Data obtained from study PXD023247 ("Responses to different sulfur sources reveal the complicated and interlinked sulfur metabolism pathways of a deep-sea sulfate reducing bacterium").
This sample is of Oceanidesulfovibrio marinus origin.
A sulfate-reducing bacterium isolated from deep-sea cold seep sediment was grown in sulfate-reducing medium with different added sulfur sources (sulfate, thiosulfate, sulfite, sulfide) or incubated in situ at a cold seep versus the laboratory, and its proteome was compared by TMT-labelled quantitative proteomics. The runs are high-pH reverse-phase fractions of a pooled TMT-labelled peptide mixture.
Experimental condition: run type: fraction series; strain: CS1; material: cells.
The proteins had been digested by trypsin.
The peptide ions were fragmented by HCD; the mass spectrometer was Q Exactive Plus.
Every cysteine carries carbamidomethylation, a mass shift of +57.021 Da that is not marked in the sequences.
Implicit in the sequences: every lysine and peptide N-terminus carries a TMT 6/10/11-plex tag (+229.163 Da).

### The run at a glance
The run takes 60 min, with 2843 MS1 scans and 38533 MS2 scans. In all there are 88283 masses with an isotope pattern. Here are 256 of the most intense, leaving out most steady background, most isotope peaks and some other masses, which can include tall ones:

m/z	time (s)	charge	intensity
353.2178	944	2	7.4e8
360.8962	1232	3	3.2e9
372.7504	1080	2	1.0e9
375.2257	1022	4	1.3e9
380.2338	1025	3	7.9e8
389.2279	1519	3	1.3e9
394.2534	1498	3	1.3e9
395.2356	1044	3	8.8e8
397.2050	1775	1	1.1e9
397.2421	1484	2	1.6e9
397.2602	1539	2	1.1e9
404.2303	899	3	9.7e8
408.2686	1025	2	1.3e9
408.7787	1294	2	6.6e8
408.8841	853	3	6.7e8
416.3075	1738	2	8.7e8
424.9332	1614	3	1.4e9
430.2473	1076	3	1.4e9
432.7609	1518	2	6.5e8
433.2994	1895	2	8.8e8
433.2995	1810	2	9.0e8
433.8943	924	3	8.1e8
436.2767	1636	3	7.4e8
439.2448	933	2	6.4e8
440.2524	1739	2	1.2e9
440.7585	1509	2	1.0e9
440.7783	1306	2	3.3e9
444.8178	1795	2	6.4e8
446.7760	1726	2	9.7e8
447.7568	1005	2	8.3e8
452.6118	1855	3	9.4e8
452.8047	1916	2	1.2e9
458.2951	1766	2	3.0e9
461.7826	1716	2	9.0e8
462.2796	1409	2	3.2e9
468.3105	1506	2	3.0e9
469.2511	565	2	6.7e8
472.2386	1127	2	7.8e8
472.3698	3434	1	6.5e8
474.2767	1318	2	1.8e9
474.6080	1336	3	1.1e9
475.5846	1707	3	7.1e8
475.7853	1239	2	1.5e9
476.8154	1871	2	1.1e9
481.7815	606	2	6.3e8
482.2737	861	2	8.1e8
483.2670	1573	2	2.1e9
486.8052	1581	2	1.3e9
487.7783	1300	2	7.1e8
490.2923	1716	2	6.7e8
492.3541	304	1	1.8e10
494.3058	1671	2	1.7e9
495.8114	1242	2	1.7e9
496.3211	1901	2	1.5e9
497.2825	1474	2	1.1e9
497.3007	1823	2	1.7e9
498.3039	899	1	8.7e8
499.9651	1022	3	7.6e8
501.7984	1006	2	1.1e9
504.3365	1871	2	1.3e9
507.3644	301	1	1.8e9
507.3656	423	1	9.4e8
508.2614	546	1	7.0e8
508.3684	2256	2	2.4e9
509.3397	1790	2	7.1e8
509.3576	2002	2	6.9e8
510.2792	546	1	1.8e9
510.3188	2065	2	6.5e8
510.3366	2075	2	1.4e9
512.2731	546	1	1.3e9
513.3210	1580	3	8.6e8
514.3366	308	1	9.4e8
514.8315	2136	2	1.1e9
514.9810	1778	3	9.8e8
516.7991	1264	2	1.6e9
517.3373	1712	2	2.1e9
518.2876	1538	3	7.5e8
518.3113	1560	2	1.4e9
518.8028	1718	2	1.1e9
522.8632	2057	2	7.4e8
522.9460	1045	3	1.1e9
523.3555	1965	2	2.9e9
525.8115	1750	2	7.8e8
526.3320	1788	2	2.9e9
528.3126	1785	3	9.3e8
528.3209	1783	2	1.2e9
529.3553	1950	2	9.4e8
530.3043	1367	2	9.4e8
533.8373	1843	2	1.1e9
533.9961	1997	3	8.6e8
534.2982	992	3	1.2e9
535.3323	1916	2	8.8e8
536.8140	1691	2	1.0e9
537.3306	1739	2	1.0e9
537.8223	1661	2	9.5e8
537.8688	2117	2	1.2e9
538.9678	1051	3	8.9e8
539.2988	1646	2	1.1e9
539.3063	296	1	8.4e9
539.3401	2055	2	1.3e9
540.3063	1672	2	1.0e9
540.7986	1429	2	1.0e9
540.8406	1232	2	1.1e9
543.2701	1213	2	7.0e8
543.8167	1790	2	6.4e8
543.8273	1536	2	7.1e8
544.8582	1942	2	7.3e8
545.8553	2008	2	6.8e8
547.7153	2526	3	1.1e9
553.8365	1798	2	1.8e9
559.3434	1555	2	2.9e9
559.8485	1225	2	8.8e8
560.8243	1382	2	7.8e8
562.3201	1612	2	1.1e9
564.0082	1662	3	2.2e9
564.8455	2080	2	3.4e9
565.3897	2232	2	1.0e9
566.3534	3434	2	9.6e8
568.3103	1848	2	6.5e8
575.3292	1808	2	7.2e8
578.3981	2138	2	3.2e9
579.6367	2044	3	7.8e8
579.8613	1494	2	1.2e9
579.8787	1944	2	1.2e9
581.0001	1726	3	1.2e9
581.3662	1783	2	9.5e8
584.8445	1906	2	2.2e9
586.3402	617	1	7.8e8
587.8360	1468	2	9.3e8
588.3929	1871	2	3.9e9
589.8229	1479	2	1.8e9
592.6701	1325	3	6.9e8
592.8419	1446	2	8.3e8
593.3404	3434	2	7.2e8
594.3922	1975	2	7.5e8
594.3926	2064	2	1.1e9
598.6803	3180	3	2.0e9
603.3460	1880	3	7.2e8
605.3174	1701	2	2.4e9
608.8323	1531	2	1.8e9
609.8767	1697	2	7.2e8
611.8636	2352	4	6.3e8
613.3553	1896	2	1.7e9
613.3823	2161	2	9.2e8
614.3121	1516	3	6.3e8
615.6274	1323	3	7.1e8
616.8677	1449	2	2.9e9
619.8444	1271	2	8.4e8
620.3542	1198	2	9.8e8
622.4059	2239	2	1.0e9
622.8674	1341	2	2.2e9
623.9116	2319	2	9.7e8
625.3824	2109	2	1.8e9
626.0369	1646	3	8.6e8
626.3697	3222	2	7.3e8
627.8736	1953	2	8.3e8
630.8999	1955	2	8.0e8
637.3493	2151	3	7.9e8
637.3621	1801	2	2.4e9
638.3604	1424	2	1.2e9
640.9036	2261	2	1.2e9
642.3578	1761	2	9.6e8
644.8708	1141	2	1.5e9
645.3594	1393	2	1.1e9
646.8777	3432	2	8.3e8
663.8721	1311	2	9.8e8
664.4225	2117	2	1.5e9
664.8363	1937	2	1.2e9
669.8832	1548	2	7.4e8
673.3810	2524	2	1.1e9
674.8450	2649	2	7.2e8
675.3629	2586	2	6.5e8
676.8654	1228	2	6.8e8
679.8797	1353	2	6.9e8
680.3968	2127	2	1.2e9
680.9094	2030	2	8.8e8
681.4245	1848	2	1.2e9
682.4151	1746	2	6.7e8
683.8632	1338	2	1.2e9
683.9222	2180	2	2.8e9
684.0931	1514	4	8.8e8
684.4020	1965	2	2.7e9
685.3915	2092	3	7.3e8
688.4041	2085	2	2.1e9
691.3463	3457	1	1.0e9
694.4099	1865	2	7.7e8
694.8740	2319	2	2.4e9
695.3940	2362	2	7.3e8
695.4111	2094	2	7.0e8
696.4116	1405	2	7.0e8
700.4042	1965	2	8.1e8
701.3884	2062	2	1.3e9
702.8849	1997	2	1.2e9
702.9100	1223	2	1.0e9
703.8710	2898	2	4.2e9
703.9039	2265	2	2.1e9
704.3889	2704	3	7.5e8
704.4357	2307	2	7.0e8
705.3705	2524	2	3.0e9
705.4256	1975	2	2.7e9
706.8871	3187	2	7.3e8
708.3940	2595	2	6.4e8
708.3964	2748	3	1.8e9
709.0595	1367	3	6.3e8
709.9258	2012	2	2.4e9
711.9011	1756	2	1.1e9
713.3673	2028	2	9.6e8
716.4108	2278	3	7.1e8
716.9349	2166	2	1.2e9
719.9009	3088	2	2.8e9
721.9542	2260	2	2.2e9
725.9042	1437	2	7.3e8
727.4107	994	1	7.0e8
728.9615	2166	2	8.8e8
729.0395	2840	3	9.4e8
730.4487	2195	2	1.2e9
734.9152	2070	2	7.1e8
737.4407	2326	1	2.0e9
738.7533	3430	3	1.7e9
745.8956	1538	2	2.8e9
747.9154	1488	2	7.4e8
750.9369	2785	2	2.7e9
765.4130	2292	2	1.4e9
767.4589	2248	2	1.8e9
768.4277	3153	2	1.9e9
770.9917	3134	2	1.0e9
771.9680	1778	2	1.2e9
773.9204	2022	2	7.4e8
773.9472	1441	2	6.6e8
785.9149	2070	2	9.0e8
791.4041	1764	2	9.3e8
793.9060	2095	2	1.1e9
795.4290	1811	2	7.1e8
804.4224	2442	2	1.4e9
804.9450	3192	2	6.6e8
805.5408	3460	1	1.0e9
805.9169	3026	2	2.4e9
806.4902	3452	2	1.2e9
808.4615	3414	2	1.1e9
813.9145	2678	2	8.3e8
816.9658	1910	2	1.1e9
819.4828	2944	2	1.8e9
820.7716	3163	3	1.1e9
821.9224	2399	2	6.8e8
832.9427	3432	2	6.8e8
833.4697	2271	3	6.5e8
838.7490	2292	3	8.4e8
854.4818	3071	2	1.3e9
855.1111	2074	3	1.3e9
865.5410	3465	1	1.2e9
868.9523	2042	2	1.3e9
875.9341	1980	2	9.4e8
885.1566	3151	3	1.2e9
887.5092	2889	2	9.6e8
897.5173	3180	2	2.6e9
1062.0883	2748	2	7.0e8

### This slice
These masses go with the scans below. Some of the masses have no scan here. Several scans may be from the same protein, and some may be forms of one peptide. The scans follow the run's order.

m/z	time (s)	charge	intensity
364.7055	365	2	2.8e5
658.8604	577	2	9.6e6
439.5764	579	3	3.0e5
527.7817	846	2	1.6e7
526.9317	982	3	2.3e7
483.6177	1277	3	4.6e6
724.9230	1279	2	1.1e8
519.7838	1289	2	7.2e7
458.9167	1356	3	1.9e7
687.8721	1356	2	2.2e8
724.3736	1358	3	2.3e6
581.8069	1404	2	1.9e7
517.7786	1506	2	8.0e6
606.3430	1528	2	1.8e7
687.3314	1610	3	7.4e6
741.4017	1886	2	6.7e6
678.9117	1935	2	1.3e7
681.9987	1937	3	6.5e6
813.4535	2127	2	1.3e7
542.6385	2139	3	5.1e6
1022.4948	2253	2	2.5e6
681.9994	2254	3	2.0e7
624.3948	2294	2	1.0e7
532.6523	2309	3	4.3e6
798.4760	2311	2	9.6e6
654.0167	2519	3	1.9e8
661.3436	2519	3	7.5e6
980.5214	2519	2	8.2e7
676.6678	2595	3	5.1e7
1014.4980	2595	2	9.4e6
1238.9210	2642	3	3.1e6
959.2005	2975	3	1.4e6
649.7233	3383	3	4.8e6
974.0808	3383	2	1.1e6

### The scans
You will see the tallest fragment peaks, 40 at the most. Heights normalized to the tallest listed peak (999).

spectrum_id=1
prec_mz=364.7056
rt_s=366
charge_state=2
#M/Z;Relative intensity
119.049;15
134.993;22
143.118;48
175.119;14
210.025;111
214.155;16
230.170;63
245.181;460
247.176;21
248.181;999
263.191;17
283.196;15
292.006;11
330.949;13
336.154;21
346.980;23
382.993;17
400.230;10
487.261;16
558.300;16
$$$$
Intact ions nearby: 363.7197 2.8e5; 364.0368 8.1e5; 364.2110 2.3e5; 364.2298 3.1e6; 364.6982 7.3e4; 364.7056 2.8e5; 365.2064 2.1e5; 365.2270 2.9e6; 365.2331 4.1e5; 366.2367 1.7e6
Best hit: unknown

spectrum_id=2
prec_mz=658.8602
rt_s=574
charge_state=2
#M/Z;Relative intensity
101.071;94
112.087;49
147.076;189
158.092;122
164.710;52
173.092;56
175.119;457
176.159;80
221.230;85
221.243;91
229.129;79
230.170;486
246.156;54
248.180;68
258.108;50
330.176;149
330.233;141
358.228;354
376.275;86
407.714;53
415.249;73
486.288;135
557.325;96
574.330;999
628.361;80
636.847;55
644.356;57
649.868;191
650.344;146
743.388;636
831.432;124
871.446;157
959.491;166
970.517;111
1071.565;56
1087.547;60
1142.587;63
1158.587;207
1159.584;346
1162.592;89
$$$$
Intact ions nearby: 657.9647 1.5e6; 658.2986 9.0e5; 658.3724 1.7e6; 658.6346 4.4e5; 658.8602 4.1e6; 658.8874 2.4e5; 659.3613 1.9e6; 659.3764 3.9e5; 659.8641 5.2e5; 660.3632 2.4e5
Best hit: QQAADAGVTAR (99%)
Protein: histidine kinase (DQK91_03670, A0A6P1ZJK5)
Peak identities: 101.071 (Q immonium), 112.087 (R-NH3 immonium), 158.092 (y1-NH3), 173.092 (internal TA), 175.119 (y1), 229.129 (y2-NH3), 230.170 (intact tag), 246.156 (y2), 258.108 (internal AAD), 330.176 (y3-NH3), 330.233 (a1), 358.228 (b1), 486.288 (b2), 557.325 (b3), 574.330 (y6), 628.361 (b4), 650.344 (precursor-NH3 2+), 743.388 (b5), 831.432 (y9), 871.446 (b7), 959.491 (y10), 970.517 (b8), 1071.565 (b9)

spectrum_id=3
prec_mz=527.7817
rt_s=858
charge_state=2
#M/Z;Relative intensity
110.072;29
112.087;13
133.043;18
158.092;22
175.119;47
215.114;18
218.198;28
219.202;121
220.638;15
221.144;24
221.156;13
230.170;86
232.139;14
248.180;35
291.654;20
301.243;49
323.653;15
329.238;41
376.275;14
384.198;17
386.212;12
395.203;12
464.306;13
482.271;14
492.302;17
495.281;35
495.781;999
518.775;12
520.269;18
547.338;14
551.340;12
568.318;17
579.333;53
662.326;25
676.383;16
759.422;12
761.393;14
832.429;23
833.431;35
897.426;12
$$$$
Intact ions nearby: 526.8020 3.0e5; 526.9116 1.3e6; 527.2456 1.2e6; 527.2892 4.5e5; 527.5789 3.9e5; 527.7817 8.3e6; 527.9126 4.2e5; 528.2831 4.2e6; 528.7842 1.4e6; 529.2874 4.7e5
Best hit: VYSPM[Oxidation]GR (99%)
Protein: Uncharacterized protein (DQK91_20105, A0A6P1ZCC2)
Peak identities: 112.087 (R-NH3 immonium), 158.092 (y1-NH3), 175.119 (y1), 215.114 (y2-NH3), 230.170 (intact tag), 232.139 (y2), 301.243 (a1), 329.238 (b1), 464.306 (a2), 492.302 (b2), 495.781 (precursor-CH4SO 2+), 518.775 (precursor-H2O 2+), 551.340 (a3), 579.333 (b3), 662.326 (y6-CH4SO), 676.383 (b4), 759.422 (b5-CH4SO)

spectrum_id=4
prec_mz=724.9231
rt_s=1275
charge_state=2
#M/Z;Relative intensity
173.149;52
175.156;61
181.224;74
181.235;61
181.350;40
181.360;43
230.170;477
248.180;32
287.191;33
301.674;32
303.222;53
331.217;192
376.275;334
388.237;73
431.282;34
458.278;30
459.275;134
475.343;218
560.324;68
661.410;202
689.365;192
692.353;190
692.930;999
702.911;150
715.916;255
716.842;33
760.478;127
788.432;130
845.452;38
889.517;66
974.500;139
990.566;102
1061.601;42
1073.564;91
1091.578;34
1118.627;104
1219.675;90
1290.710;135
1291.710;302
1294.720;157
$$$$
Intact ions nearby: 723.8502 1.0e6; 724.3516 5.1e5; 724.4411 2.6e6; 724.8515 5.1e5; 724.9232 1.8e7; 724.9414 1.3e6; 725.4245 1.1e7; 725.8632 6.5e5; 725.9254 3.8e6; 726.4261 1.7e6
Best hit: TGATEVGEVK (99%)
Protein: Leucine-binding protein domain-containing protein (DQK91_05260, A0A6P1ZKE0)
Peak identities: 230.170 (intact tag), 303.222 (a1), 331.217 (b1), 376.275 (y1), 388.237 (b2), 431.282 (a3), 459.275 (b3), 475.343 (y2), 560.324 (b4), 661.410 (y4), 689.365 (b5), 715.916 (precursor-H2O 2+), 760.478 (y5), 788.432 (b6), 845.452 (b7), 889.517 (y6), 974.500 (b8), 990.566 (y7), 1061.601 (y8), 1073.564 (b9), 1118.627 (y9)

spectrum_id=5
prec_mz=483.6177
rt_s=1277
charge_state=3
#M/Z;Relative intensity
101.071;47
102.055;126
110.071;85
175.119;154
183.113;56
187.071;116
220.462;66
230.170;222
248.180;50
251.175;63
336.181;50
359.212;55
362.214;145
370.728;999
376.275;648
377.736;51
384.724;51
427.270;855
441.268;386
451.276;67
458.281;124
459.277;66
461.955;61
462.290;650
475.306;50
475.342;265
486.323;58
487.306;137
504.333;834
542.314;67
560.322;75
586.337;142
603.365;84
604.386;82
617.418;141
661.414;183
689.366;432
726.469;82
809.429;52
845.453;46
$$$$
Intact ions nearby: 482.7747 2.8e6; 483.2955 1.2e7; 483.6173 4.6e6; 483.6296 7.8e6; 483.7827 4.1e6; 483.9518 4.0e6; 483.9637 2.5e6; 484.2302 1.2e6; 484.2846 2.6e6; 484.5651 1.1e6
Same neutral mass as scan 4, in a different charge state and at about the same time. Recurring here: that scan's b3, b4, b5, b7, y1, y2 and y4.
Best hit: TGATEVGEVK (99%)
Protein: Leucine-binding protein domain-containing protein (DQK91_05260, A0A6P1ZKE0)
Peak identities: 102.055 (E immonium), 230.170 (intact tag), 376.275 (y1), 441.268 (b3-H2O), 459.277 (b3), 475.342 (y2), 542.314 (b4-H2O), 560.322 (b4), 604.386 (y3), 661.414 (y4), 689.366 (b5), 845.453 (b7)

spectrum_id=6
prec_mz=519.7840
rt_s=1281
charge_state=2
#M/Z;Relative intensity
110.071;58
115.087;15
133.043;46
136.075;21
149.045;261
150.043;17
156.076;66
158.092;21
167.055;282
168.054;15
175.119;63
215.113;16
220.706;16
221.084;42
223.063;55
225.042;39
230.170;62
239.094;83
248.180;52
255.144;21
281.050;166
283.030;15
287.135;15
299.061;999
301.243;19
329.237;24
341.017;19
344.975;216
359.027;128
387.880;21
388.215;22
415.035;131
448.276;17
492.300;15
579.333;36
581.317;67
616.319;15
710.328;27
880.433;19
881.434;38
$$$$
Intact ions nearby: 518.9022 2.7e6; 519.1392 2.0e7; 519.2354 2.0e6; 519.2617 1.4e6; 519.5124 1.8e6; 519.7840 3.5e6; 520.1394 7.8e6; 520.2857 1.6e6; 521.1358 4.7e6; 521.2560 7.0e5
Compared with scan 3, this peptide measures about 16.00 Da lighter. Shared peaks include scan 3's b1, b2, b3 and y1.
Best hit: VYSPMGR (90%)
Protein: Uncharacterized protein (DQK91_20105, A0A6P1ZCC2)
Peak identities: 136.075 (Y immonium), 158.092 (y1-NH3), 175.119 (y1), 215.113 (y2-NH3), 230.170 (intact tag), 301.243 (a1), 329.237 (b1), 492.300 (b2), 579.333 (b3), 710.328 (y6)

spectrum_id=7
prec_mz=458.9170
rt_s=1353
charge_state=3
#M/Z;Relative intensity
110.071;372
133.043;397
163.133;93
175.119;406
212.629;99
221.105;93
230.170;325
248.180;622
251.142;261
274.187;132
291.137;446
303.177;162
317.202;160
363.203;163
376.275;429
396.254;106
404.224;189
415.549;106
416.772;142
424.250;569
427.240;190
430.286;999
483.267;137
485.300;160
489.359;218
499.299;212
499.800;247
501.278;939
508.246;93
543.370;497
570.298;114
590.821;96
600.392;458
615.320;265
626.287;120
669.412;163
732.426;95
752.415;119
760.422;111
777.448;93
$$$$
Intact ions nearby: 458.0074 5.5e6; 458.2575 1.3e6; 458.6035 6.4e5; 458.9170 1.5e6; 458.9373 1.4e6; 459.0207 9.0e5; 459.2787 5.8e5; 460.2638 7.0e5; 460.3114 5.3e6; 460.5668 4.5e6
Best hit: SLIGCNPTQR (99%)
Protein: 50S ribosomal protein L30 (rpmD, A0A6P1ZDA6)
Peak identities: 133.043 (C(cam) immonium), 175.119 (y1), 230.170 (intact tag), 251.142 (y4 2+), 303.177 (y2), 317.202 (b1), 404.224 (y3), 430.286 (b2), 483.267 (y4-H2O), 501.278 (y4), 543.370 (b3), 600.392 (b4), 615.320 (y5), 732.426 (a5), 760.422 (b5)

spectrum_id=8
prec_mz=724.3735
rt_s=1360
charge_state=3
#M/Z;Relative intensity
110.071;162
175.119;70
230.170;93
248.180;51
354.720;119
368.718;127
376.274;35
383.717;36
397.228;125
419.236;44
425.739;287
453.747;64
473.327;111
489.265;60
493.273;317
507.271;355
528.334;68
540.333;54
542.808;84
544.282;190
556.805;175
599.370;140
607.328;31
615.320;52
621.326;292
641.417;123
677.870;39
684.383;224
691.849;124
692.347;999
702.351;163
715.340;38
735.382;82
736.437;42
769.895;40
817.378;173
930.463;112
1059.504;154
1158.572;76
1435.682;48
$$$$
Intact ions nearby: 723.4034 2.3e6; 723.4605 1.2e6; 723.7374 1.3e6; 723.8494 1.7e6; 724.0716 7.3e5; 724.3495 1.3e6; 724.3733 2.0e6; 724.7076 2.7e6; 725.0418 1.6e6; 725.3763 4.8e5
Best hit: VAQAHGGYVEIDSAPGAGSR (99%)
Protein: histidine kinase (DQK91_03670, A0A6P1ZJK5)
Peak identities: 110.071 (H immonium), 175.119 (y1), 230.170 (intact tag), 368.718 (b5 2+), 397.228 (b6 2+), 425.739 (b7 2+), 507.271 (b8 2+), 528.334 (b3), 544.282 (y6), 556.805 (b9 2+), 599.370 (b4), 615.320 (y7), 621.326 (b10 2+), 677.870 (b11 2+), 702.351 (y8), 735.382 (b12 2+), 769.895 (b13-H2O 2+), 817.378 (y9), 930.463 (y10), 1059.504 (y11), 1158.572 (y12), 1435.682 (y15)

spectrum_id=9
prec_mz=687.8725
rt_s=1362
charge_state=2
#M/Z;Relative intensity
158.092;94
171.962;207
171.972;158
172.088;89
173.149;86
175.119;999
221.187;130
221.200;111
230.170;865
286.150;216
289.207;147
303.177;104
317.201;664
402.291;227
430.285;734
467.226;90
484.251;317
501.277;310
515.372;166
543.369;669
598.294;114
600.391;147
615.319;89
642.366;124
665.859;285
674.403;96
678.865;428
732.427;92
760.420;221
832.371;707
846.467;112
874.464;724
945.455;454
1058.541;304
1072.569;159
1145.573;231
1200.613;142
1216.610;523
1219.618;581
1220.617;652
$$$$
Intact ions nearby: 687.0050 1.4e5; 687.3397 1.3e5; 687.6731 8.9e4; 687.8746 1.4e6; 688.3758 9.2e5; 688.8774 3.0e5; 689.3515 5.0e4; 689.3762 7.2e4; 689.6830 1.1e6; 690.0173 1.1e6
Same neutral mass as scan 7, at another charge and at about the same time. Recurring here: that scan's b2, b3, b4, b5, y1, y2, y4 and y5.
Best hit: SLIGCNPTQR (99%)
Protein: 50S ribosomal protein L30 (rpmD, A0A6P1ZDA6)
Peak identities: 158.092 (y1-NH3), 175.119 (y1), 230.170 (intact tag), 286.150 (y2-NH3), 289.207 (a1), 303.177 (y2), 317.201 (b1), 402.291 (a2), 430.285 (b2), 484.251 (y4-NH3), 501.277 (y4), 515.372 (a3), 543.369 (b3), 598.294 (y5-NH3), 600.391 (b4), 615.319 (y5), 678.865 (precursor-H2O 2+), 732.427 (a5), 760.420 (b5), 832.371 (y7), 846.467 (a6), 874.464 (b6), 945.455 (y8), 1058.541 (y9), 1072.569 (b8), 1200.613 (b9)

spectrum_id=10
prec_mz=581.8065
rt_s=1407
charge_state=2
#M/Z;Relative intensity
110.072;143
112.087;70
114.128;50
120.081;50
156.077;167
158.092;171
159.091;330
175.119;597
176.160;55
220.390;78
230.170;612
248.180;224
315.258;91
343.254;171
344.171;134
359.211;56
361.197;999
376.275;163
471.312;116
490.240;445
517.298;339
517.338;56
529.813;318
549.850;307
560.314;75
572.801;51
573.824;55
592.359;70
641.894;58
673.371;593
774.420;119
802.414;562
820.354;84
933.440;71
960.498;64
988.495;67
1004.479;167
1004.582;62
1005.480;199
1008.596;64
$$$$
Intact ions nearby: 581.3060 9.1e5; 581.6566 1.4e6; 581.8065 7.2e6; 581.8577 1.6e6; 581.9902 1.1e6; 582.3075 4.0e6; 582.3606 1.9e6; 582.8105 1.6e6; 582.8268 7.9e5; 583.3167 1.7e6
Best hit: LQSDEWR (99%)
Protein: TetR/AcrR family transcriptional regulator (DQK91_06220, A0A6P1ZM42)
Peak identities: 112.087 (R-NH3 immonium), 158.092 (y1-NH3), 159.091 (W immonium), 175.119 (y1), 230.170 (intact tag), 315.258 (a1), 343.254 (b1), 344.171 (y2-NH3), 361.197 (y2), 471.312 (b2), 490.240 (y3), 572.801 (precursor-H2O 2+), 673.371 (b4), 774.420 (a5), 802.414 (b5), 820.354 (y6), 960.498 (a6), 988.495 (b6)

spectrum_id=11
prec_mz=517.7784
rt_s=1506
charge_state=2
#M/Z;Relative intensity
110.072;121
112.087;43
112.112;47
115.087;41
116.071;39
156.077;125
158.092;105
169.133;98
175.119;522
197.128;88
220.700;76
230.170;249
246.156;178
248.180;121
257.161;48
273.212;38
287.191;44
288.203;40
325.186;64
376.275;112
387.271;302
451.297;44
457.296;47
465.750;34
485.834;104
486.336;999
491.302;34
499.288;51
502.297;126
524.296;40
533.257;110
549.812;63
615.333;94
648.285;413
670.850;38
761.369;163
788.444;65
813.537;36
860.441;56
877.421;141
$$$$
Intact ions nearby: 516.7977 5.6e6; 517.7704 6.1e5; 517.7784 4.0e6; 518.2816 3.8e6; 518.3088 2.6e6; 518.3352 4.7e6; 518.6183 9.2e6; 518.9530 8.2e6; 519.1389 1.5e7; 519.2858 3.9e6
Best hit: GMN[Deamidated]DLVR (98%)
Protein: Nucleoid-associated protein DQK91_10165 (DQK91_10165, A0A6P1ZI40)
Peak identities: 112.087 (R-NH3 immonium), 158.092 (y1-NH3), 175.119 (y1), 230.170 (intact tag), 257.161 (y2-NH3), 287.191 (b1), 387.271 (y3), 502.297 (y4), 533.257 (b3), 648.285 (b4), 761.369 (b5), 860.441 (b6)

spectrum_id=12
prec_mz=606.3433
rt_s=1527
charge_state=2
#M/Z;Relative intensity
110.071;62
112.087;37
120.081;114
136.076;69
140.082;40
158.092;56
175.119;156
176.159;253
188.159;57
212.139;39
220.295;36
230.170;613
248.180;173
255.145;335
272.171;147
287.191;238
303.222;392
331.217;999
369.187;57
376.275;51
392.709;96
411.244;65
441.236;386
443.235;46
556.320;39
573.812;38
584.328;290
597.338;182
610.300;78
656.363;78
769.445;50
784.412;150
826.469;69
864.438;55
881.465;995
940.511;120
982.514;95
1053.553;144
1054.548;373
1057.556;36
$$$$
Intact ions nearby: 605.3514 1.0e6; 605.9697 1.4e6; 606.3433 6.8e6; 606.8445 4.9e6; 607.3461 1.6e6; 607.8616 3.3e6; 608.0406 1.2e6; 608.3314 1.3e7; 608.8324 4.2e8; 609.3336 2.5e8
Best hit: TPPMLGNPR (99%)
Protein: Amidohydrolase-related domain-containing protein (E8L03_11535, A0ABX6NGX8)
Peak identities: 112.087 (R-NH3 immonium), 158.092 (y1-NH3), 175.119 (y1), 230.170 (intact tag), 255.145 (y2-NH3), 272.171 (y2), 303.222 (a1), 331.217 (b1), 369.187 (y3-NH3), 392.709 (y7 2+), 441.236 (y8 2+), 443.235 (y4), 556.320 (y5), 597.338 (precursor-H2O 2+), 610.300 (internal PPMLGN), 656.363 (b4), 769.445 (b5), 784.412 (y7), 826.469 (b6), 864.438 (y8-NH3), 881.465 (y8), 940.511 (b7)

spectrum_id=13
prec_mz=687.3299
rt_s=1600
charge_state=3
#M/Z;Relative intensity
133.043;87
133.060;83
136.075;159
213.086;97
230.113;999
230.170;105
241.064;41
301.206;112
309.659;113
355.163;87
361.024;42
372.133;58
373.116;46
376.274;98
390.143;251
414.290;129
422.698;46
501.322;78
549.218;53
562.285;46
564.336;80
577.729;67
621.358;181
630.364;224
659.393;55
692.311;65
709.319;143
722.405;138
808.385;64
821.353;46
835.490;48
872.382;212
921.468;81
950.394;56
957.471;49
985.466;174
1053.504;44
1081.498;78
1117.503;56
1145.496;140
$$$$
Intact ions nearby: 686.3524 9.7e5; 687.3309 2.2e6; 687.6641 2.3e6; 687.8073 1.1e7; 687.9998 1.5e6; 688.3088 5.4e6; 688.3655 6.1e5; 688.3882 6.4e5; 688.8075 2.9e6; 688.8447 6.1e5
Best hit: DM[Oxidation]AEEEM[Oxidation]GALTGGMK (99%)
Protein: Nucleoid-associated protein DQK91_10165 (DQK91_10165, A0A6P1ZI40)
Peak identities: 230.170 (intact tag), 376.274 (y1), 564.336 (y3), 621.358 (y4), 692.311 (b4), 722.405 (y5), 821.353 (b5), 835.490 (y6), 950.394 (b6)

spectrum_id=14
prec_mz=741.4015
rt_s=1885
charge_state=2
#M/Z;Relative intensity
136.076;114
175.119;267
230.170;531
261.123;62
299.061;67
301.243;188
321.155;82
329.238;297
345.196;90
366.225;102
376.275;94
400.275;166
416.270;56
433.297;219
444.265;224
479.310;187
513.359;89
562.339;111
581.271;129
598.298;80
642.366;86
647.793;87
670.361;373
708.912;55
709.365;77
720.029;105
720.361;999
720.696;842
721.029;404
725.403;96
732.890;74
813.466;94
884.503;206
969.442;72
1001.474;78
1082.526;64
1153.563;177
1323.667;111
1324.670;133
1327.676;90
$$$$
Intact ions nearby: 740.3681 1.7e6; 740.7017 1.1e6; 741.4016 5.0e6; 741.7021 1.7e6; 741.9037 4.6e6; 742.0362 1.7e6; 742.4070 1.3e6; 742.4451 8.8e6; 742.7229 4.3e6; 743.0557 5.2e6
Best hit: VALNDAAPYYR (99%)
Protein: TetR/AcrR family transcriptional regulator (DQK91_06220, A0A6P1ZM42)
Peak identities: 136.076 (Y immonium), 175.119 (y1), 230.170 (intact tag), 301.243 (a1), 321.155 (y2-NH3), 329.238 (b1), 400.275 (b2), 513.359 (b3), 581.271 (y4-NH3), 598.298 (y4), 725.403 (b5-NH3), 732.890 (precursor-NH3 2+), 813.466 (b6), 884.503 (b7), 969.442 (y8), 1082.526 (y9), 1153.563 (y10)

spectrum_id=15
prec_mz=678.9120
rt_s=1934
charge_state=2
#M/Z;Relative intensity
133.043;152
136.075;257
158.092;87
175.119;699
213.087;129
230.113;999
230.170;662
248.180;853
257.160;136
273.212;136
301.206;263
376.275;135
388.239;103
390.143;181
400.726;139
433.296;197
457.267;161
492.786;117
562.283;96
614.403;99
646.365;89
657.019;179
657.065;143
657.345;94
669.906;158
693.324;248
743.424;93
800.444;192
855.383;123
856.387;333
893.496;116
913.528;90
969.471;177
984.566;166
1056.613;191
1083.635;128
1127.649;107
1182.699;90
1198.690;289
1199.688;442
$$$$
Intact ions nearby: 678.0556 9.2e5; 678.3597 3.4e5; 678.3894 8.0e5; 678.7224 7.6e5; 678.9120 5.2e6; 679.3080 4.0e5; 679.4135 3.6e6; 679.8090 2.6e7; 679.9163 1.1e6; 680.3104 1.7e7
Best hit: ASGQGLGLAVVR (99%)
Protein: histidine kinase (DQK91_03670, A0A6P1ZJK5)
Peak identities: 158.092 (y1-NH3), 175.119 (y1), 230.170 (intact tag), 257.160 (y2-NH3), 273.212 (a1), 301.206 (b1), 388.239 (b2), 614.403 (y6), 669.906 (precursor-H2O 2+), 743.424 (b6), 800.444 (b7), 913.528 (b8), 984.566 (b9), 1056.613 (y11), 1083.635 (b10), 1182.699 (b11)

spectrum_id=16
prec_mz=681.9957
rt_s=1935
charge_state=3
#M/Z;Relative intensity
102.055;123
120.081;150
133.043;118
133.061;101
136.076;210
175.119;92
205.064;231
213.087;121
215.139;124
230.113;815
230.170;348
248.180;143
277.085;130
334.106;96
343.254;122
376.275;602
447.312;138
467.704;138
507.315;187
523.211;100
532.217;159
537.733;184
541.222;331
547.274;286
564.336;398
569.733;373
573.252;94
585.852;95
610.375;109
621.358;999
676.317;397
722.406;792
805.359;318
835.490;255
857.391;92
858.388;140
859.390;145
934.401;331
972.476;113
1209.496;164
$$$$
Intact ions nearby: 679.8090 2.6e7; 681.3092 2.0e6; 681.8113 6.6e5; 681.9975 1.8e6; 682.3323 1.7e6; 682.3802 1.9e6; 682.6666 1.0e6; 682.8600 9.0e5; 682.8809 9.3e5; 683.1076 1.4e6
Against scan 13, this peptide measures about 16.00 Da lighter. Shared peaks include that scan's y1, y3, y4, y5 and y6. Shifted by that mass: scan 13's b4 to 676.317, b5 to 805.359, b6 to 934.401.
Best hit: DMAEEEM[Oxidation]GALTGGMK (90%)
Protein: Nucleoid-associated protein DQK91_10165 (DQK91_10165, A0A6P1ZI40)
Peak identities: 102.055 (E immonium), 205.064 (internal M[Oxidation]G), 215.139 (internal LT), 230.170 (intact tag), 277.085 (internal EM[Oxidation]), 334.106 (internal EM[Oxidation]G), 376.275 (y1), 507.315 (y2), 547.274 (b3), 564.336 (y3), 621.358 (y4), 676.317 (b4), 722.406 (y5), 805.359 (b5), 835.490 (y6), 934.401 (b6), 1209.496 (b9)

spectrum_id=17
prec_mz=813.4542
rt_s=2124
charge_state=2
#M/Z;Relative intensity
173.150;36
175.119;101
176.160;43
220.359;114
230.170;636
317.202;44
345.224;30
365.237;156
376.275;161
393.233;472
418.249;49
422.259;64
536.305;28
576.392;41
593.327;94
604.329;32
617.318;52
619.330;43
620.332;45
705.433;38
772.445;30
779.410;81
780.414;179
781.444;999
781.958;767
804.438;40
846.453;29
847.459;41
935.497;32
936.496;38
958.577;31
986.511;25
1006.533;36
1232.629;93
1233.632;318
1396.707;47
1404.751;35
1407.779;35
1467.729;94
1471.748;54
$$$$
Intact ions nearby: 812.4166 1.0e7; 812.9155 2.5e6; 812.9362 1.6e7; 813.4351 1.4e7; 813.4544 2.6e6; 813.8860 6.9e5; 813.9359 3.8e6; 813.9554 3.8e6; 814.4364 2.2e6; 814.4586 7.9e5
Best hit: STWGM[Oxidation]IETVK (90%)
Protein: 50S ribosomal protein L30 (rpmD, A0A6P1ZDA6)
Peak identities: 230.170 (intact tag), 317.202 (b1), 376.275 (y1), 418.249 (b2), 576.392 (y3), 604.329 (b3), 705.433 (y4), 804.438 (precursor-H2O 2+), 958.577 (y7-CH4SO), 986.511 (b7-CH4SO)

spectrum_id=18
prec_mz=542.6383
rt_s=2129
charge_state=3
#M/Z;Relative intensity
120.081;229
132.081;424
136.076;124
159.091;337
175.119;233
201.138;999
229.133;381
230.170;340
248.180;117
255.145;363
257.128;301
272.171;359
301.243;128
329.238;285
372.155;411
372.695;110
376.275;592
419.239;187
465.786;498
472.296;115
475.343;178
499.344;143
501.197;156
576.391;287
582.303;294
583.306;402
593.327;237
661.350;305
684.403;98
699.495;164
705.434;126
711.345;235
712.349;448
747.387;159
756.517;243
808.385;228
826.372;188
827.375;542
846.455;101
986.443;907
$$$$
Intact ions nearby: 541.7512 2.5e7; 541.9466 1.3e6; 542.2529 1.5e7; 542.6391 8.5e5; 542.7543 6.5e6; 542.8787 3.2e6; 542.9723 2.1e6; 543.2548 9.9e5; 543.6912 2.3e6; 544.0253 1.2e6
Same neutral mass as scan 17, in a different charge state and at about the same time. Recurring here: that scan's y1, y3 and y4.
Best hit: STWGM[Oxidation]IETVK (99%)
Protein: 50S ribosomal protein L30 (rpmD, A0A6P1ZDA6)
Peak identities: 159.091 (W immonium), 230.170 (intact tag), 376.275 (y1), 475.343 (y2), 576.391 (y3), 661.350 (b4), 705.434 (y4), 808.385 (b5)

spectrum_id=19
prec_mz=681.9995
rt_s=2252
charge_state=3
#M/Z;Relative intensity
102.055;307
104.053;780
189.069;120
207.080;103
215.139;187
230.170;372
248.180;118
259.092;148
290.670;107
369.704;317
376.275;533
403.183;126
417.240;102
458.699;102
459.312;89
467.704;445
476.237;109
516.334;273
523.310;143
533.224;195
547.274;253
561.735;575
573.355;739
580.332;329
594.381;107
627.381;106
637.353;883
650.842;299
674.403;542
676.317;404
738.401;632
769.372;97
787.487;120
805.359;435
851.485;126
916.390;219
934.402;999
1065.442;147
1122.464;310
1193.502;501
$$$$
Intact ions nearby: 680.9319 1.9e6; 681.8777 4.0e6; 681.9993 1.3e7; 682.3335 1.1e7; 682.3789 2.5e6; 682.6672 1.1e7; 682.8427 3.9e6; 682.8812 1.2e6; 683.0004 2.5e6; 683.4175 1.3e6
The same precursor as scan 16, but 5 min later. A modification may sit on another residue here, which would move the fragments between the two sites. Shared peaks include that scan's b3, b4, b5, b6 and y1.
Best hit: DMAEEEMGALTGGM[Oxidation]K (99%)
Protein: Nucleoid-associated protein DQK91_10165 (DQK91_10165, A0A6P1ZI40)
Peak identities: 102.055 (E immonium), 104.053 (M immonium), 189.069 (internal MG), 215.139 (internal LT), 230.170 (intact tag), 259.092 (internal EE), 290.670 (y3 2+), 369.704 (y5 2+), 376.275 (y1), 417.240 (y6-H2O 2+), 459.312 (y2-CH4SO), 476.237 (b2), 516.334 (y3-CH4SO), 523.310 (y2), 547.274 (b3), 573.355 (y4-CH4SO), 580.332 (y3), 637.353 (y4), 674.403 (y5-CH4SO), 676.317 (b4), 738.401 (y5), 787.487 (y6-CH4SO), 805.359 (b5), 851.485 (y6), 916.390 (b6-H2O), 934.402 (b6), 1065.442 (b7), 1122.464 (b8), 1193.502 (b9)

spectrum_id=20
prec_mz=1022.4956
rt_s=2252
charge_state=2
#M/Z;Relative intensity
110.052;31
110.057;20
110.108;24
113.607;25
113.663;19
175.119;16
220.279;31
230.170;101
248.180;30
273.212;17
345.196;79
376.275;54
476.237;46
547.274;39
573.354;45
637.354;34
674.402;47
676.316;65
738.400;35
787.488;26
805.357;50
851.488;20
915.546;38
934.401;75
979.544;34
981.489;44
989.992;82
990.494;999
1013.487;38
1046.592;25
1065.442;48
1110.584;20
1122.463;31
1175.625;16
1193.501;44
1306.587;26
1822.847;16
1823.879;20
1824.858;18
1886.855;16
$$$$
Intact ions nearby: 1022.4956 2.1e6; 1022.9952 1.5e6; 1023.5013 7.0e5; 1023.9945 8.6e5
Same neutral mass as scan 19, in a different charge state and at about the same time. The peaks in common include that scan's b6, b7, b8, b9, y1, y4, y5 and y6.
Best hit: DMAEEEMGALTGGM[Oxidation]K (99%)
Protein: Nucleoid-associated protein DQK91_10165 (DQK91_10165, A0A6P1ZI40)
Peak identities: 230.170 (intact tag), 345.196 (b1), 376.275 (y1), 476.237 (b2), 547.274 (b3), 573.354 (y4-CH4SO), 637.354 (y4), 674.402 (y5-CH4SO), 676.316 (b4), 738.400 (y5), 787.488 (y6-CH4SO), 805.357 (b5), 851.488 (y6), 915.546 (y8-CH4SO), 934.401 (b6), 979.544 (y8), 990.494 (precursor-CH4SO 2+), 1013.487 (precursor-H2O 2+), 1046.592 (y9-CH4SO), 1065.442 (b7), 1110.584 (y9), 1122.463 (b8), 1175.625 (y10-CH4SO), 1193.501 (b9), 1306.587 (b10)

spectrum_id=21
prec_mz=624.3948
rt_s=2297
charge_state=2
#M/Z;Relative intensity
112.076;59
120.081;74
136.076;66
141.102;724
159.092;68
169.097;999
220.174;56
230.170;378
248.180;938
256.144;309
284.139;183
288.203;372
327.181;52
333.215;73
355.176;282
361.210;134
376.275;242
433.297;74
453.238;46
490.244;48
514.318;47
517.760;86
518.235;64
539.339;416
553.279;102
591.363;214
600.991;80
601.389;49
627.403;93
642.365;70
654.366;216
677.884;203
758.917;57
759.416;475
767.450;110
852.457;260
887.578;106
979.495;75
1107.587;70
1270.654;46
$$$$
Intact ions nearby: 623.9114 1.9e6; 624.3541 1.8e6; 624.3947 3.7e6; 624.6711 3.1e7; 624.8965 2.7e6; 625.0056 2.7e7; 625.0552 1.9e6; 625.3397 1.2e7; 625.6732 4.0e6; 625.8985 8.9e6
Best hit: no peptide assigned

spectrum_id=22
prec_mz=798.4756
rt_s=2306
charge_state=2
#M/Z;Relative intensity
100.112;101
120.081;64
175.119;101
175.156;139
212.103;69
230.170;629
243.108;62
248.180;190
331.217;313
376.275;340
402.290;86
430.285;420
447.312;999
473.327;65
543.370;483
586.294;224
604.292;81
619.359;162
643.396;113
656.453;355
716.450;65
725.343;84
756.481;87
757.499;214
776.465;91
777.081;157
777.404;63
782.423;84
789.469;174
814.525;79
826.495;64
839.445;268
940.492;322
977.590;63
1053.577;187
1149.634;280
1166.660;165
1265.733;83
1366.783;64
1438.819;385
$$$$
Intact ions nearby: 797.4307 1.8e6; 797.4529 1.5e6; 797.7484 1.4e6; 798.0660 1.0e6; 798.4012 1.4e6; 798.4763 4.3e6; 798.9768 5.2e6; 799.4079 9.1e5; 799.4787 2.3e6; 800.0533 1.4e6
Best hit: TVLLTGYGDAK (99%)
Protein: Response regulatory domain-containing protein (DQK91_19360, A0A6P1ZCV0)
Peak identities: 230.170 (intact tag), 331.217 (b1), 376.275 (y1), 402.290 (a2), 430.285 (b2), 447.312 (y2), 543.370 (b3), 619.359 (y4), 656.453 (b4), 757.499 (b5), 782.423 (y5), 789.469 (precursor-H2O 2+), 814.525 (b6), 839.445 (y6), 940.492 (y7), 977.590 (b7), 1053.577 (y8), 1149.634 (b9), 1166.660 (y9), 1265.733 (y10)

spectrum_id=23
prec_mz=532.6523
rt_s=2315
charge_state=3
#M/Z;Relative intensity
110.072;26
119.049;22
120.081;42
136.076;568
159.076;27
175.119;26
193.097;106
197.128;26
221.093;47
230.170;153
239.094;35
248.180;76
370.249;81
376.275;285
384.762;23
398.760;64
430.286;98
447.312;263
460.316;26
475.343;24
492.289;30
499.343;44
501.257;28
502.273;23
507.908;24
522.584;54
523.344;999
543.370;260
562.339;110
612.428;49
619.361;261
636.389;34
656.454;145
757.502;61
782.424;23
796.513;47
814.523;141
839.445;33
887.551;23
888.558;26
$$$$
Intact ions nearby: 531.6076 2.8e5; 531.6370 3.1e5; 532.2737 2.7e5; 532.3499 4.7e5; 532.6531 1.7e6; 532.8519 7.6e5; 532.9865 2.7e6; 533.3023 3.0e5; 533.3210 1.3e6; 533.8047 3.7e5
The same neutral mass as scan 22, at another charge and at about the same time. Shared peaks include that scan's b4, b5, b6, y1, y2, y4, y5 and y6.
Best hit: TVLLTGYGDAK (99%)
Protein: Response regulatory domain-containing protein (DQK91_19360, A0A6P1ZCV0)
Peak identities: 136.076 (Y immonium), 159.076 (internal TG), 193.097 (internal GY-CO), 221.093 (internal GY), 230.170 (intact tag), 376.275 (y1), 430.286 (b2), 447.312 (y2), 543.370 (b3), 562.339 (y3), 619.361 (y4), 656.454 (b4), 757.502 (b5), 782.424 (y5), 796.513 (b6-H2O), 814.523 (b6), 839.445 (y6)

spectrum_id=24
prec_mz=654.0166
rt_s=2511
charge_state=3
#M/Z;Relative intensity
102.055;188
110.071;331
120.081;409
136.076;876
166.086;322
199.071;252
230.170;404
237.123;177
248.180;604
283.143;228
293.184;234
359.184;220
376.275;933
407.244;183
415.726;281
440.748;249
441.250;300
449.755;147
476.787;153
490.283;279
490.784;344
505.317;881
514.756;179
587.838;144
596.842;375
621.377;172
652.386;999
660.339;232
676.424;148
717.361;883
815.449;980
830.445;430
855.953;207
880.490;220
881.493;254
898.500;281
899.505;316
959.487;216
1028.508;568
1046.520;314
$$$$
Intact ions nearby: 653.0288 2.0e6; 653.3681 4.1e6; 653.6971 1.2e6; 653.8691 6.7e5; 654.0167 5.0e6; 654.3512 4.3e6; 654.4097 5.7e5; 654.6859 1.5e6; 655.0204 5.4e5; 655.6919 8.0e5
Best hit: EATEGLESVYFEK (99%)
Protein: Response regulatory domain-containing protein (DQK91_19360, A0A6P1ZCV0)
Peak identities: 102.055 (E immonium), 120.081 (F immonium), 136.076 (Y immonium), 230.170 (intact tag), 376.275 (y1), 505.317 (y2), 652.386 (y3), 660.339 (b4), 717.361 (b5), 815.449 (y4), 830.445 (b6), 959.487 (b7), 1028.508 (b8-H2O), 1046.520 (b8)

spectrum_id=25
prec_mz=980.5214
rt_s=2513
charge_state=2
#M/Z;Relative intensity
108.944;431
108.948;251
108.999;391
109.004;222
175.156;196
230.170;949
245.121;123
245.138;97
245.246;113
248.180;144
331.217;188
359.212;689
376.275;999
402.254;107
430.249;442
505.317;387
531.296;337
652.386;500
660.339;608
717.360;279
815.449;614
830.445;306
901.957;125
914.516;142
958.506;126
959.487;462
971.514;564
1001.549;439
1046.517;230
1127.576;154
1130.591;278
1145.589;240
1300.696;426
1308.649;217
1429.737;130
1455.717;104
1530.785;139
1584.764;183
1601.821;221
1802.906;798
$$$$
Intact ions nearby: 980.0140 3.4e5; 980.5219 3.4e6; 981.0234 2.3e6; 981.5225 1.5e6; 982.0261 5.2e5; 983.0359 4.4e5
The same neutral mass as scan 24, at another charge and at about the same time. Recurring here: that scan's b5, b6, b7, b8, y1, y2, y3 and y4.
Best hit: EATEGLESVYFEK (99%)
Protein: Response regulatory domain-containing protein (DQK91_19360, A0A6P1ZCV0)
Peak identities: 230.170 (intact tag), 331.217 (a1), 359.212 (b1), 376.275 (y1), 402.254 (a2), 430.249 (b2), 505.317 (y2), 531.296 (b3), 652.386 (y3), 660.339 (b4), 717.360 (b5), 815.449 (y4), 830.445 (b6), 914.516 (y5), 959.487 (b7), 971.514 (precursor-H2O 2+), 1001.549 (y6), 1046.517 (b8), 1127.576 (b9-H2O), 1130.591 (y7), 1145.589 (b9), 1300.696 (y9), 1308.649 (b10), 1429.737 (y10), 1455.717 (b11), 1530.785 (y11), 1584.764 (b12), 1601.821 (y12)

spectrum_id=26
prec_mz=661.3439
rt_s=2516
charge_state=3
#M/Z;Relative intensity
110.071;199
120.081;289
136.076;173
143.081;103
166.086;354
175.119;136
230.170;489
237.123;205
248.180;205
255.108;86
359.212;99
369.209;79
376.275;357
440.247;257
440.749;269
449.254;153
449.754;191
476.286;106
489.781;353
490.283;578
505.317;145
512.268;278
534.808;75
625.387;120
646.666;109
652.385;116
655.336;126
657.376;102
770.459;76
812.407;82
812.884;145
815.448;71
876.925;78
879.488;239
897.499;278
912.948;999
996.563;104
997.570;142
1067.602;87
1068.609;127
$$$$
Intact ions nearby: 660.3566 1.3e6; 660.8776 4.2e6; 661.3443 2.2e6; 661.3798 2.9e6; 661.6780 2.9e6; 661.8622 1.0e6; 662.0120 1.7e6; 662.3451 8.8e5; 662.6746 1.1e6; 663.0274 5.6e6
Best hit: EATEGLESVYFEK, carrying a sodium ion in place of a proton (+21.982 Da) at an undetermined site (40%)
Protein: Response regulatory domain-containing protein (DQK91_19360, A0A6P1ZCV0), if the peptide is right
Peak identities: 120.081 (F immonium), 136.076 (Y immonium), 230.170 (intact tag), 359.212 (b1), 376.275 (y1), 449.254 (y5-NH3 2+), 505.317 (y2), 652.385 (y3), 655.336 (precursor-H2O 3+), 812.407 (y12 2+), 815.448 (y4), 897.499 (y5-NH3)

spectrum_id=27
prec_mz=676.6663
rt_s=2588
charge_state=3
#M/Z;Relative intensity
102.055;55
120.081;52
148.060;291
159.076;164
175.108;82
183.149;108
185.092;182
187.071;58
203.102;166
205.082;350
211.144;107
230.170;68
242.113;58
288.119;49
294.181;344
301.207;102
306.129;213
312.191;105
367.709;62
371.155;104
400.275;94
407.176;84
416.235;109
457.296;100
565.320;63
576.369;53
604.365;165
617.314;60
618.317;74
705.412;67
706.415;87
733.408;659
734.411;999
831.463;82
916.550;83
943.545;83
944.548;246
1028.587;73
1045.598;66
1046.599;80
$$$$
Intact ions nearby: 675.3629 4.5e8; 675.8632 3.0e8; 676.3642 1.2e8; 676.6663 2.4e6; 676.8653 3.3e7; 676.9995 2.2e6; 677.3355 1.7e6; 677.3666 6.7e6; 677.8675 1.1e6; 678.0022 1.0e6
Best hit: DMAEEEMGALTGGMK (60%)
Protein: Nucleoid-associated protein DQK91_10165 (DQK91_10165, A0A6P1ZI40), if the peptide is right
Peak identities: 102.055 (E immonium), 230.170 (intact tag)
Likely also present: AVGFEPLTTGE (2+), giving 148.060 (y1), 205.082 (y2), 306.129 (y3), 400.275 (b2), 407.176 (y4), 457.296 (b3), 604.365 (b4), 617.314 (y6), 733.408 (b5), 943.545 (b7)

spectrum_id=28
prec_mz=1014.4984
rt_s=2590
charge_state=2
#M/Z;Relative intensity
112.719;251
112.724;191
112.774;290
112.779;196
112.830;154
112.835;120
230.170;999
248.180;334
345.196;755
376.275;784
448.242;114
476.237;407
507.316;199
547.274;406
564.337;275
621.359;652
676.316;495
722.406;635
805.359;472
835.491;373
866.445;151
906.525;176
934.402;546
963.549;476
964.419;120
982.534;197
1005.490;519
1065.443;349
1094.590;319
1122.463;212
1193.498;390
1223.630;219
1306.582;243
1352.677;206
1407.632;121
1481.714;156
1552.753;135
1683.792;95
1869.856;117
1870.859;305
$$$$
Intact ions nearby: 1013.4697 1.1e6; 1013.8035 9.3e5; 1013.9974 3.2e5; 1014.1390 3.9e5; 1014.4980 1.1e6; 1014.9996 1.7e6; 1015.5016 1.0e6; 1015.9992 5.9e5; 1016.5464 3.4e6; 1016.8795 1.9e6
Relative to scan 16, the neutral mass is about 15.98 Da lighter. The peaks in common include scan 16's b5, b6, y1, y2, y3, y4, y5 and y6. Shifted by that mass: scan 16's b9 to 1193.498.
Best hit: DMAEEEMGALTGGMK (99%)
Protein: Nucleoid-associated protein DQK91_10165 (DQK91_10165, A0A6P1ZI40)
Peak identities: 230.170 (intact tag), 345.196 (b1), 376.275 (y1), 448.242 (a2), 476.237 (b2), 507.316 (y2), 547.274 (b3), 564.337 (y3), 621.359 (y4), 676.316 (b4), 722.406 (y5), 805.359 (b5), 835.491 (y6), 906.525 (y7), 934.402 (b6), 963.549 (y8), 1005.490 (precursor-H2O 2+), 1065.443 (b7), 1094.590 (y9), 1122.463 (b8), 1193.498 (b9), 1223.630 (y10), 1306.582 (b10), 1352.677 (y11), 1407.632 (b11), 1481.714 (y12), 1552.753 (y13), 1683.792 (y14)

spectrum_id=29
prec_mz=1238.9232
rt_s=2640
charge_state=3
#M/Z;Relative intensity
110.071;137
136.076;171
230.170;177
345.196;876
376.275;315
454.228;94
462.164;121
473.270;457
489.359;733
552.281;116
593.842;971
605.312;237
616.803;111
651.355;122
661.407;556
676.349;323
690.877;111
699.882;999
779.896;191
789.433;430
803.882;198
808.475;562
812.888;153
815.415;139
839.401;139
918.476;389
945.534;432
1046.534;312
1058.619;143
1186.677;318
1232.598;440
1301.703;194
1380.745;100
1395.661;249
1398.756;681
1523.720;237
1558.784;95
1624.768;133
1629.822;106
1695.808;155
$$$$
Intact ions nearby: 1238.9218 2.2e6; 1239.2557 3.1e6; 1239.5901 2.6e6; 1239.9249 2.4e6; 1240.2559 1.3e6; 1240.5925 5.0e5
Best hit: no peptide assigned

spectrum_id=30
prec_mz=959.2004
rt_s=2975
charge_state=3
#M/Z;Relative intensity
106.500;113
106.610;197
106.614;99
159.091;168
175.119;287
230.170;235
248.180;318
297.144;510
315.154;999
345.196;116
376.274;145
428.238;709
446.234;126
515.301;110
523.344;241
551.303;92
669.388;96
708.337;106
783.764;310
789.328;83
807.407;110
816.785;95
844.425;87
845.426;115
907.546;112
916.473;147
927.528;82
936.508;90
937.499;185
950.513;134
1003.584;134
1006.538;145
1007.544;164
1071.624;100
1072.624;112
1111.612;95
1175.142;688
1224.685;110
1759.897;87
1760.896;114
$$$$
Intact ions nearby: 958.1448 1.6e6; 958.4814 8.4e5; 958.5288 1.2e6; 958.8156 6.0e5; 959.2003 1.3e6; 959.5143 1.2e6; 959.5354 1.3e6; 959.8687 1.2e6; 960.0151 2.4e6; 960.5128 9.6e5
Best hit: no confident match

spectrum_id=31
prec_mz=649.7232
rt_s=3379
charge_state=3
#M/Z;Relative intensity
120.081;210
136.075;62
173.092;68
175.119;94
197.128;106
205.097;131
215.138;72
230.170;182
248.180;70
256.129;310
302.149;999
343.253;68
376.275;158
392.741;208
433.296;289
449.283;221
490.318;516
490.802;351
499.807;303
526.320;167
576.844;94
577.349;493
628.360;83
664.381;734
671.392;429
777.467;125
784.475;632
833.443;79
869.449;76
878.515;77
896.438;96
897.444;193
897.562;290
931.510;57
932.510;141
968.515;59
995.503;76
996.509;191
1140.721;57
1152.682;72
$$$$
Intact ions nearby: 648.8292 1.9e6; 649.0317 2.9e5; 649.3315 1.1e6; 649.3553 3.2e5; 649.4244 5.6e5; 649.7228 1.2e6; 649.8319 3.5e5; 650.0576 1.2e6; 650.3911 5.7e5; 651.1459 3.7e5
Best hit: ALAADLITATLSSGGK (98%)
Protein: TetR/AcrR family transcriptional regulator (DQK91_06220, A0A6P1ZM42)
Peak identities: 173.092 (internal TA), 197.128 (internal IT-H2O), 215.138 (internal IT), 230.170 (intact tag), 376.275 (y1), 433.296 (y2), 490.318 (y3), 577.349 (y4), 664.381 (y5), 671.392 (b5), 777.467 (y6), 784.475 (b6), 878.515 (y7), 897.562 (b7), 1152.682 (b10-H2O)

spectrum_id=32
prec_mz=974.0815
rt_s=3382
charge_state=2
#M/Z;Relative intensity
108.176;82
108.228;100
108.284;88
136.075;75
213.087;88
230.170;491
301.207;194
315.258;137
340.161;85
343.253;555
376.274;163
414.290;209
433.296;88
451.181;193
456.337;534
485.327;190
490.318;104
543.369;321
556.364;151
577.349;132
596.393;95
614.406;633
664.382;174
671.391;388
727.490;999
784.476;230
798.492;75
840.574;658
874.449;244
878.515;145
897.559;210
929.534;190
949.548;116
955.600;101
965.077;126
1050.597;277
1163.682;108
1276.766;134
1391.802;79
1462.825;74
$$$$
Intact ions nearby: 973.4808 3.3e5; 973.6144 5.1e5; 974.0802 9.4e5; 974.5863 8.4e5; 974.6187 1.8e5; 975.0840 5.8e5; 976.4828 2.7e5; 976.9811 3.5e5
The same neutral mass as scan 31, in a different charge state and at about the same time. The peaks in common include scan 31's b6, b7, y1, y2, y3, y4, y5 and y7.
Best hit: ALAADLITATLSSGGK (99%)
Protein: TetR/AcrR family transcriptional regulator (DQK91_06220, A0A6P1ZM42)
Peak identities: 230.170 (intact tag), 301.207 (b1), 376.274 (y1), 414.290 (b2), 433.296 (y2), 485.327 (b3), 490.318 (y3), 556.364 (b4), 577.349 (y4), 664.382 (y5), 671.391 (b5), 784.476 (b6), 878.515 (y7), 897.559 (b7), 949.548 (y8), 965.077 (precursor-H2O 2+), 1050.597 (y9), 1163.682 (y10), 1276.766 (y11), 1391.802 (y12), 1462.825 (y13)

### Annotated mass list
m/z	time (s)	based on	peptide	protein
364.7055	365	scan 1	unassigned	-
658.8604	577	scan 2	QQAADAGVTAR	histidine kinase (A0A6P1ZJK5)
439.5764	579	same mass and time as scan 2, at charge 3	QQAADAGVTAR	histidine kinase (A0A6P1ZJK5)
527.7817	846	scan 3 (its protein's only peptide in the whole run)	VYSPM[Oxidation]GR	Uncharacterized protein (A0A6P1ZCC2) (rests on one peptide)
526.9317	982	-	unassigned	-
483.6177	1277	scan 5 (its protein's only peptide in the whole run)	TGATEVGEVK	Leucine-binding protein domain-containing protein (A0A6P1ZKE0) (rests on one peptide)
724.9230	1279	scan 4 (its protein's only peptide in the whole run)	TGATEVGEVK	Leucine-binding protein domain-containing protein (A0A6P1ZKE0) (rests on one peptide)
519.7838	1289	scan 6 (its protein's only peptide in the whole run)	VYSPMGR	Uncharacterized protein (A0A6P1ZCC2) (rests on one peptide)
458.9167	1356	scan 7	SLIGCNPTQR	rpmD
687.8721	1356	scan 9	SLIGCNPTQR	rpmD
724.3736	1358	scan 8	VAQAHGGYVEIDSAPGAGSR	histidine kinase (A0A6P1ZJK5)
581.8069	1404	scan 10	LQSDEWR	TetR/AcrR family transcriptional regulator (A0A6P1ZM42)
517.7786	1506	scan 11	GMN[Deamidated]DLVR	Nucleoid-associated protein DQK91_10165 (A0A6P1ZI40)
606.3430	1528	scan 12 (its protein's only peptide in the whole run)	TPPMLGNPR	Amidohydrolase-related domain-containing protein (A0ABX6NGX8) (rests on one peptide)
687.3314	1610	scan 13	DM[Oxidation]AEEEM[Oxidation]GALTGGMK	Nucleoid-associated protein DQK91_10165 (A0A6P1ZI40)
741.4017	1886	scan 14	VALNDAAPYYR	TetR/AcrR family transcriptional regulator (A0A6P1ZM42)
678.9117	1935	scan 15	ASGQGLGLAVVR	histidine kinase (A0A6P1ZJK5)
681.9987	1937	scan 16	DMAEEEM[Oxidation]GALTGGMK	Nucleoid-associated protein DQK91_10165 (A0A6P1ZI40)
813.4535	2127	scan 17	STWGM[Oxidation]IETVK	rpmD
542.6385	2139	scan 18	STWGM[Oxidation]IETVK	rpmD
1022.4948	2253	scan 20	DMAEEEMGALTGGM[Oxidation]K	Nucleoid-associated protein DQK91_10165 (A0A6P1ZI40)
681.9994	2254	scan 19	DMAEEEMGALTGGM[Oxidation]K	Nucleoid-associated protein DQK91_10165 (A0A6P1ZI40)
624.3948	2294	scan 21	unassigned	-
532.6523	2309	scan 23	TVLLTGYGDAK	Response regulatory domain-containing protein (A0A6P1ZCV0)
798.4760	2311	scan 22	TVLLTGYGDAK	Response regulatory domain-containing protein (A0A6P1ZCV0)
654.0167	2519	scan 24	EATEGLESVYFEK	Response regulatory domain-containing protein (A0A6P1ZCV0)
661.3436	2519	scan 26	EATEGLESVYFEK, carrying a sodium ion in place of a proton (+21.982 Da) at an undetermined site (only a guess)	Response regulatory domain-containing protein (A0A6P1ZCV0), if the peptide is right
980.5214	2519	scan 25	EATEGLESVYFEK	Response regulatory domain-containing protein (A0A6P1ZCV0)
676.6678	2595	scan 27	DMAEEEMGALTGGMK (uncertain)	Nucleoid-associated protein DQK91_10165 (A0A6P1ZI40), if the peptide is right
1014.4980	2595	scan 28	DMAEEEMGALTGGMK	Nucleoid-associated protein DQK91_10165 (A0A6P1ZI40)
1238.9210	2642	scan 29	unassigned	-
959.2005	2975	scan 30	unassigned	-
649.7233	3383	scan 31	ALAADLITATLSSGGK	TetR/AcrR family transcriptional regulator (A0A6P1ZM42)
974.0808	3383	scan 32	ALAADLITATLSSGGK	TetR/AcrR family transcriptional regulator (A0A6P1ZM42)

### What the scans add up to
- Scans 2, 8 and 15: 3 peptides of histidine kinase (DQK91_03670, A0A6P1ZJK5). These scans cover residues 466-476, 553-564 and 566-585 of its 597 residues.
- Scans 7, 9, 17 and 18: 2 peptides of 50S ribosomal protein L30 (rpmD, A0A6P1ZDA6). These scans cover residues 9-18 and 40-49 of its 57 residues.
- Scans 10, 14, 31 and 32: 3 peptides of TetR/AcrR family transcriptional regulator (DQK91_06220, A0A6P1ZM42). These scans cover residues 73-79, 119-129 and 162-177 of its 210 residues.
- Scans 11, 13, 16, 19, 20 and 28: 2 peptides of Nucleoid-associated protein DQK91_10165 (DQK91_10165, A0A6P1ZI40). These scans cover residues 3-9 and 84-98 of its 103 residues. Scan 27 may belong here too.
- Scans 22, 23, 24 and 25: 2 peptides of Response regulatory domain-containing protein (DQK91_19360, A0A6P1ZCV0). These scans cover residues 79-89 and 92-104 of its 151 residues. Scan 26 may belong here too.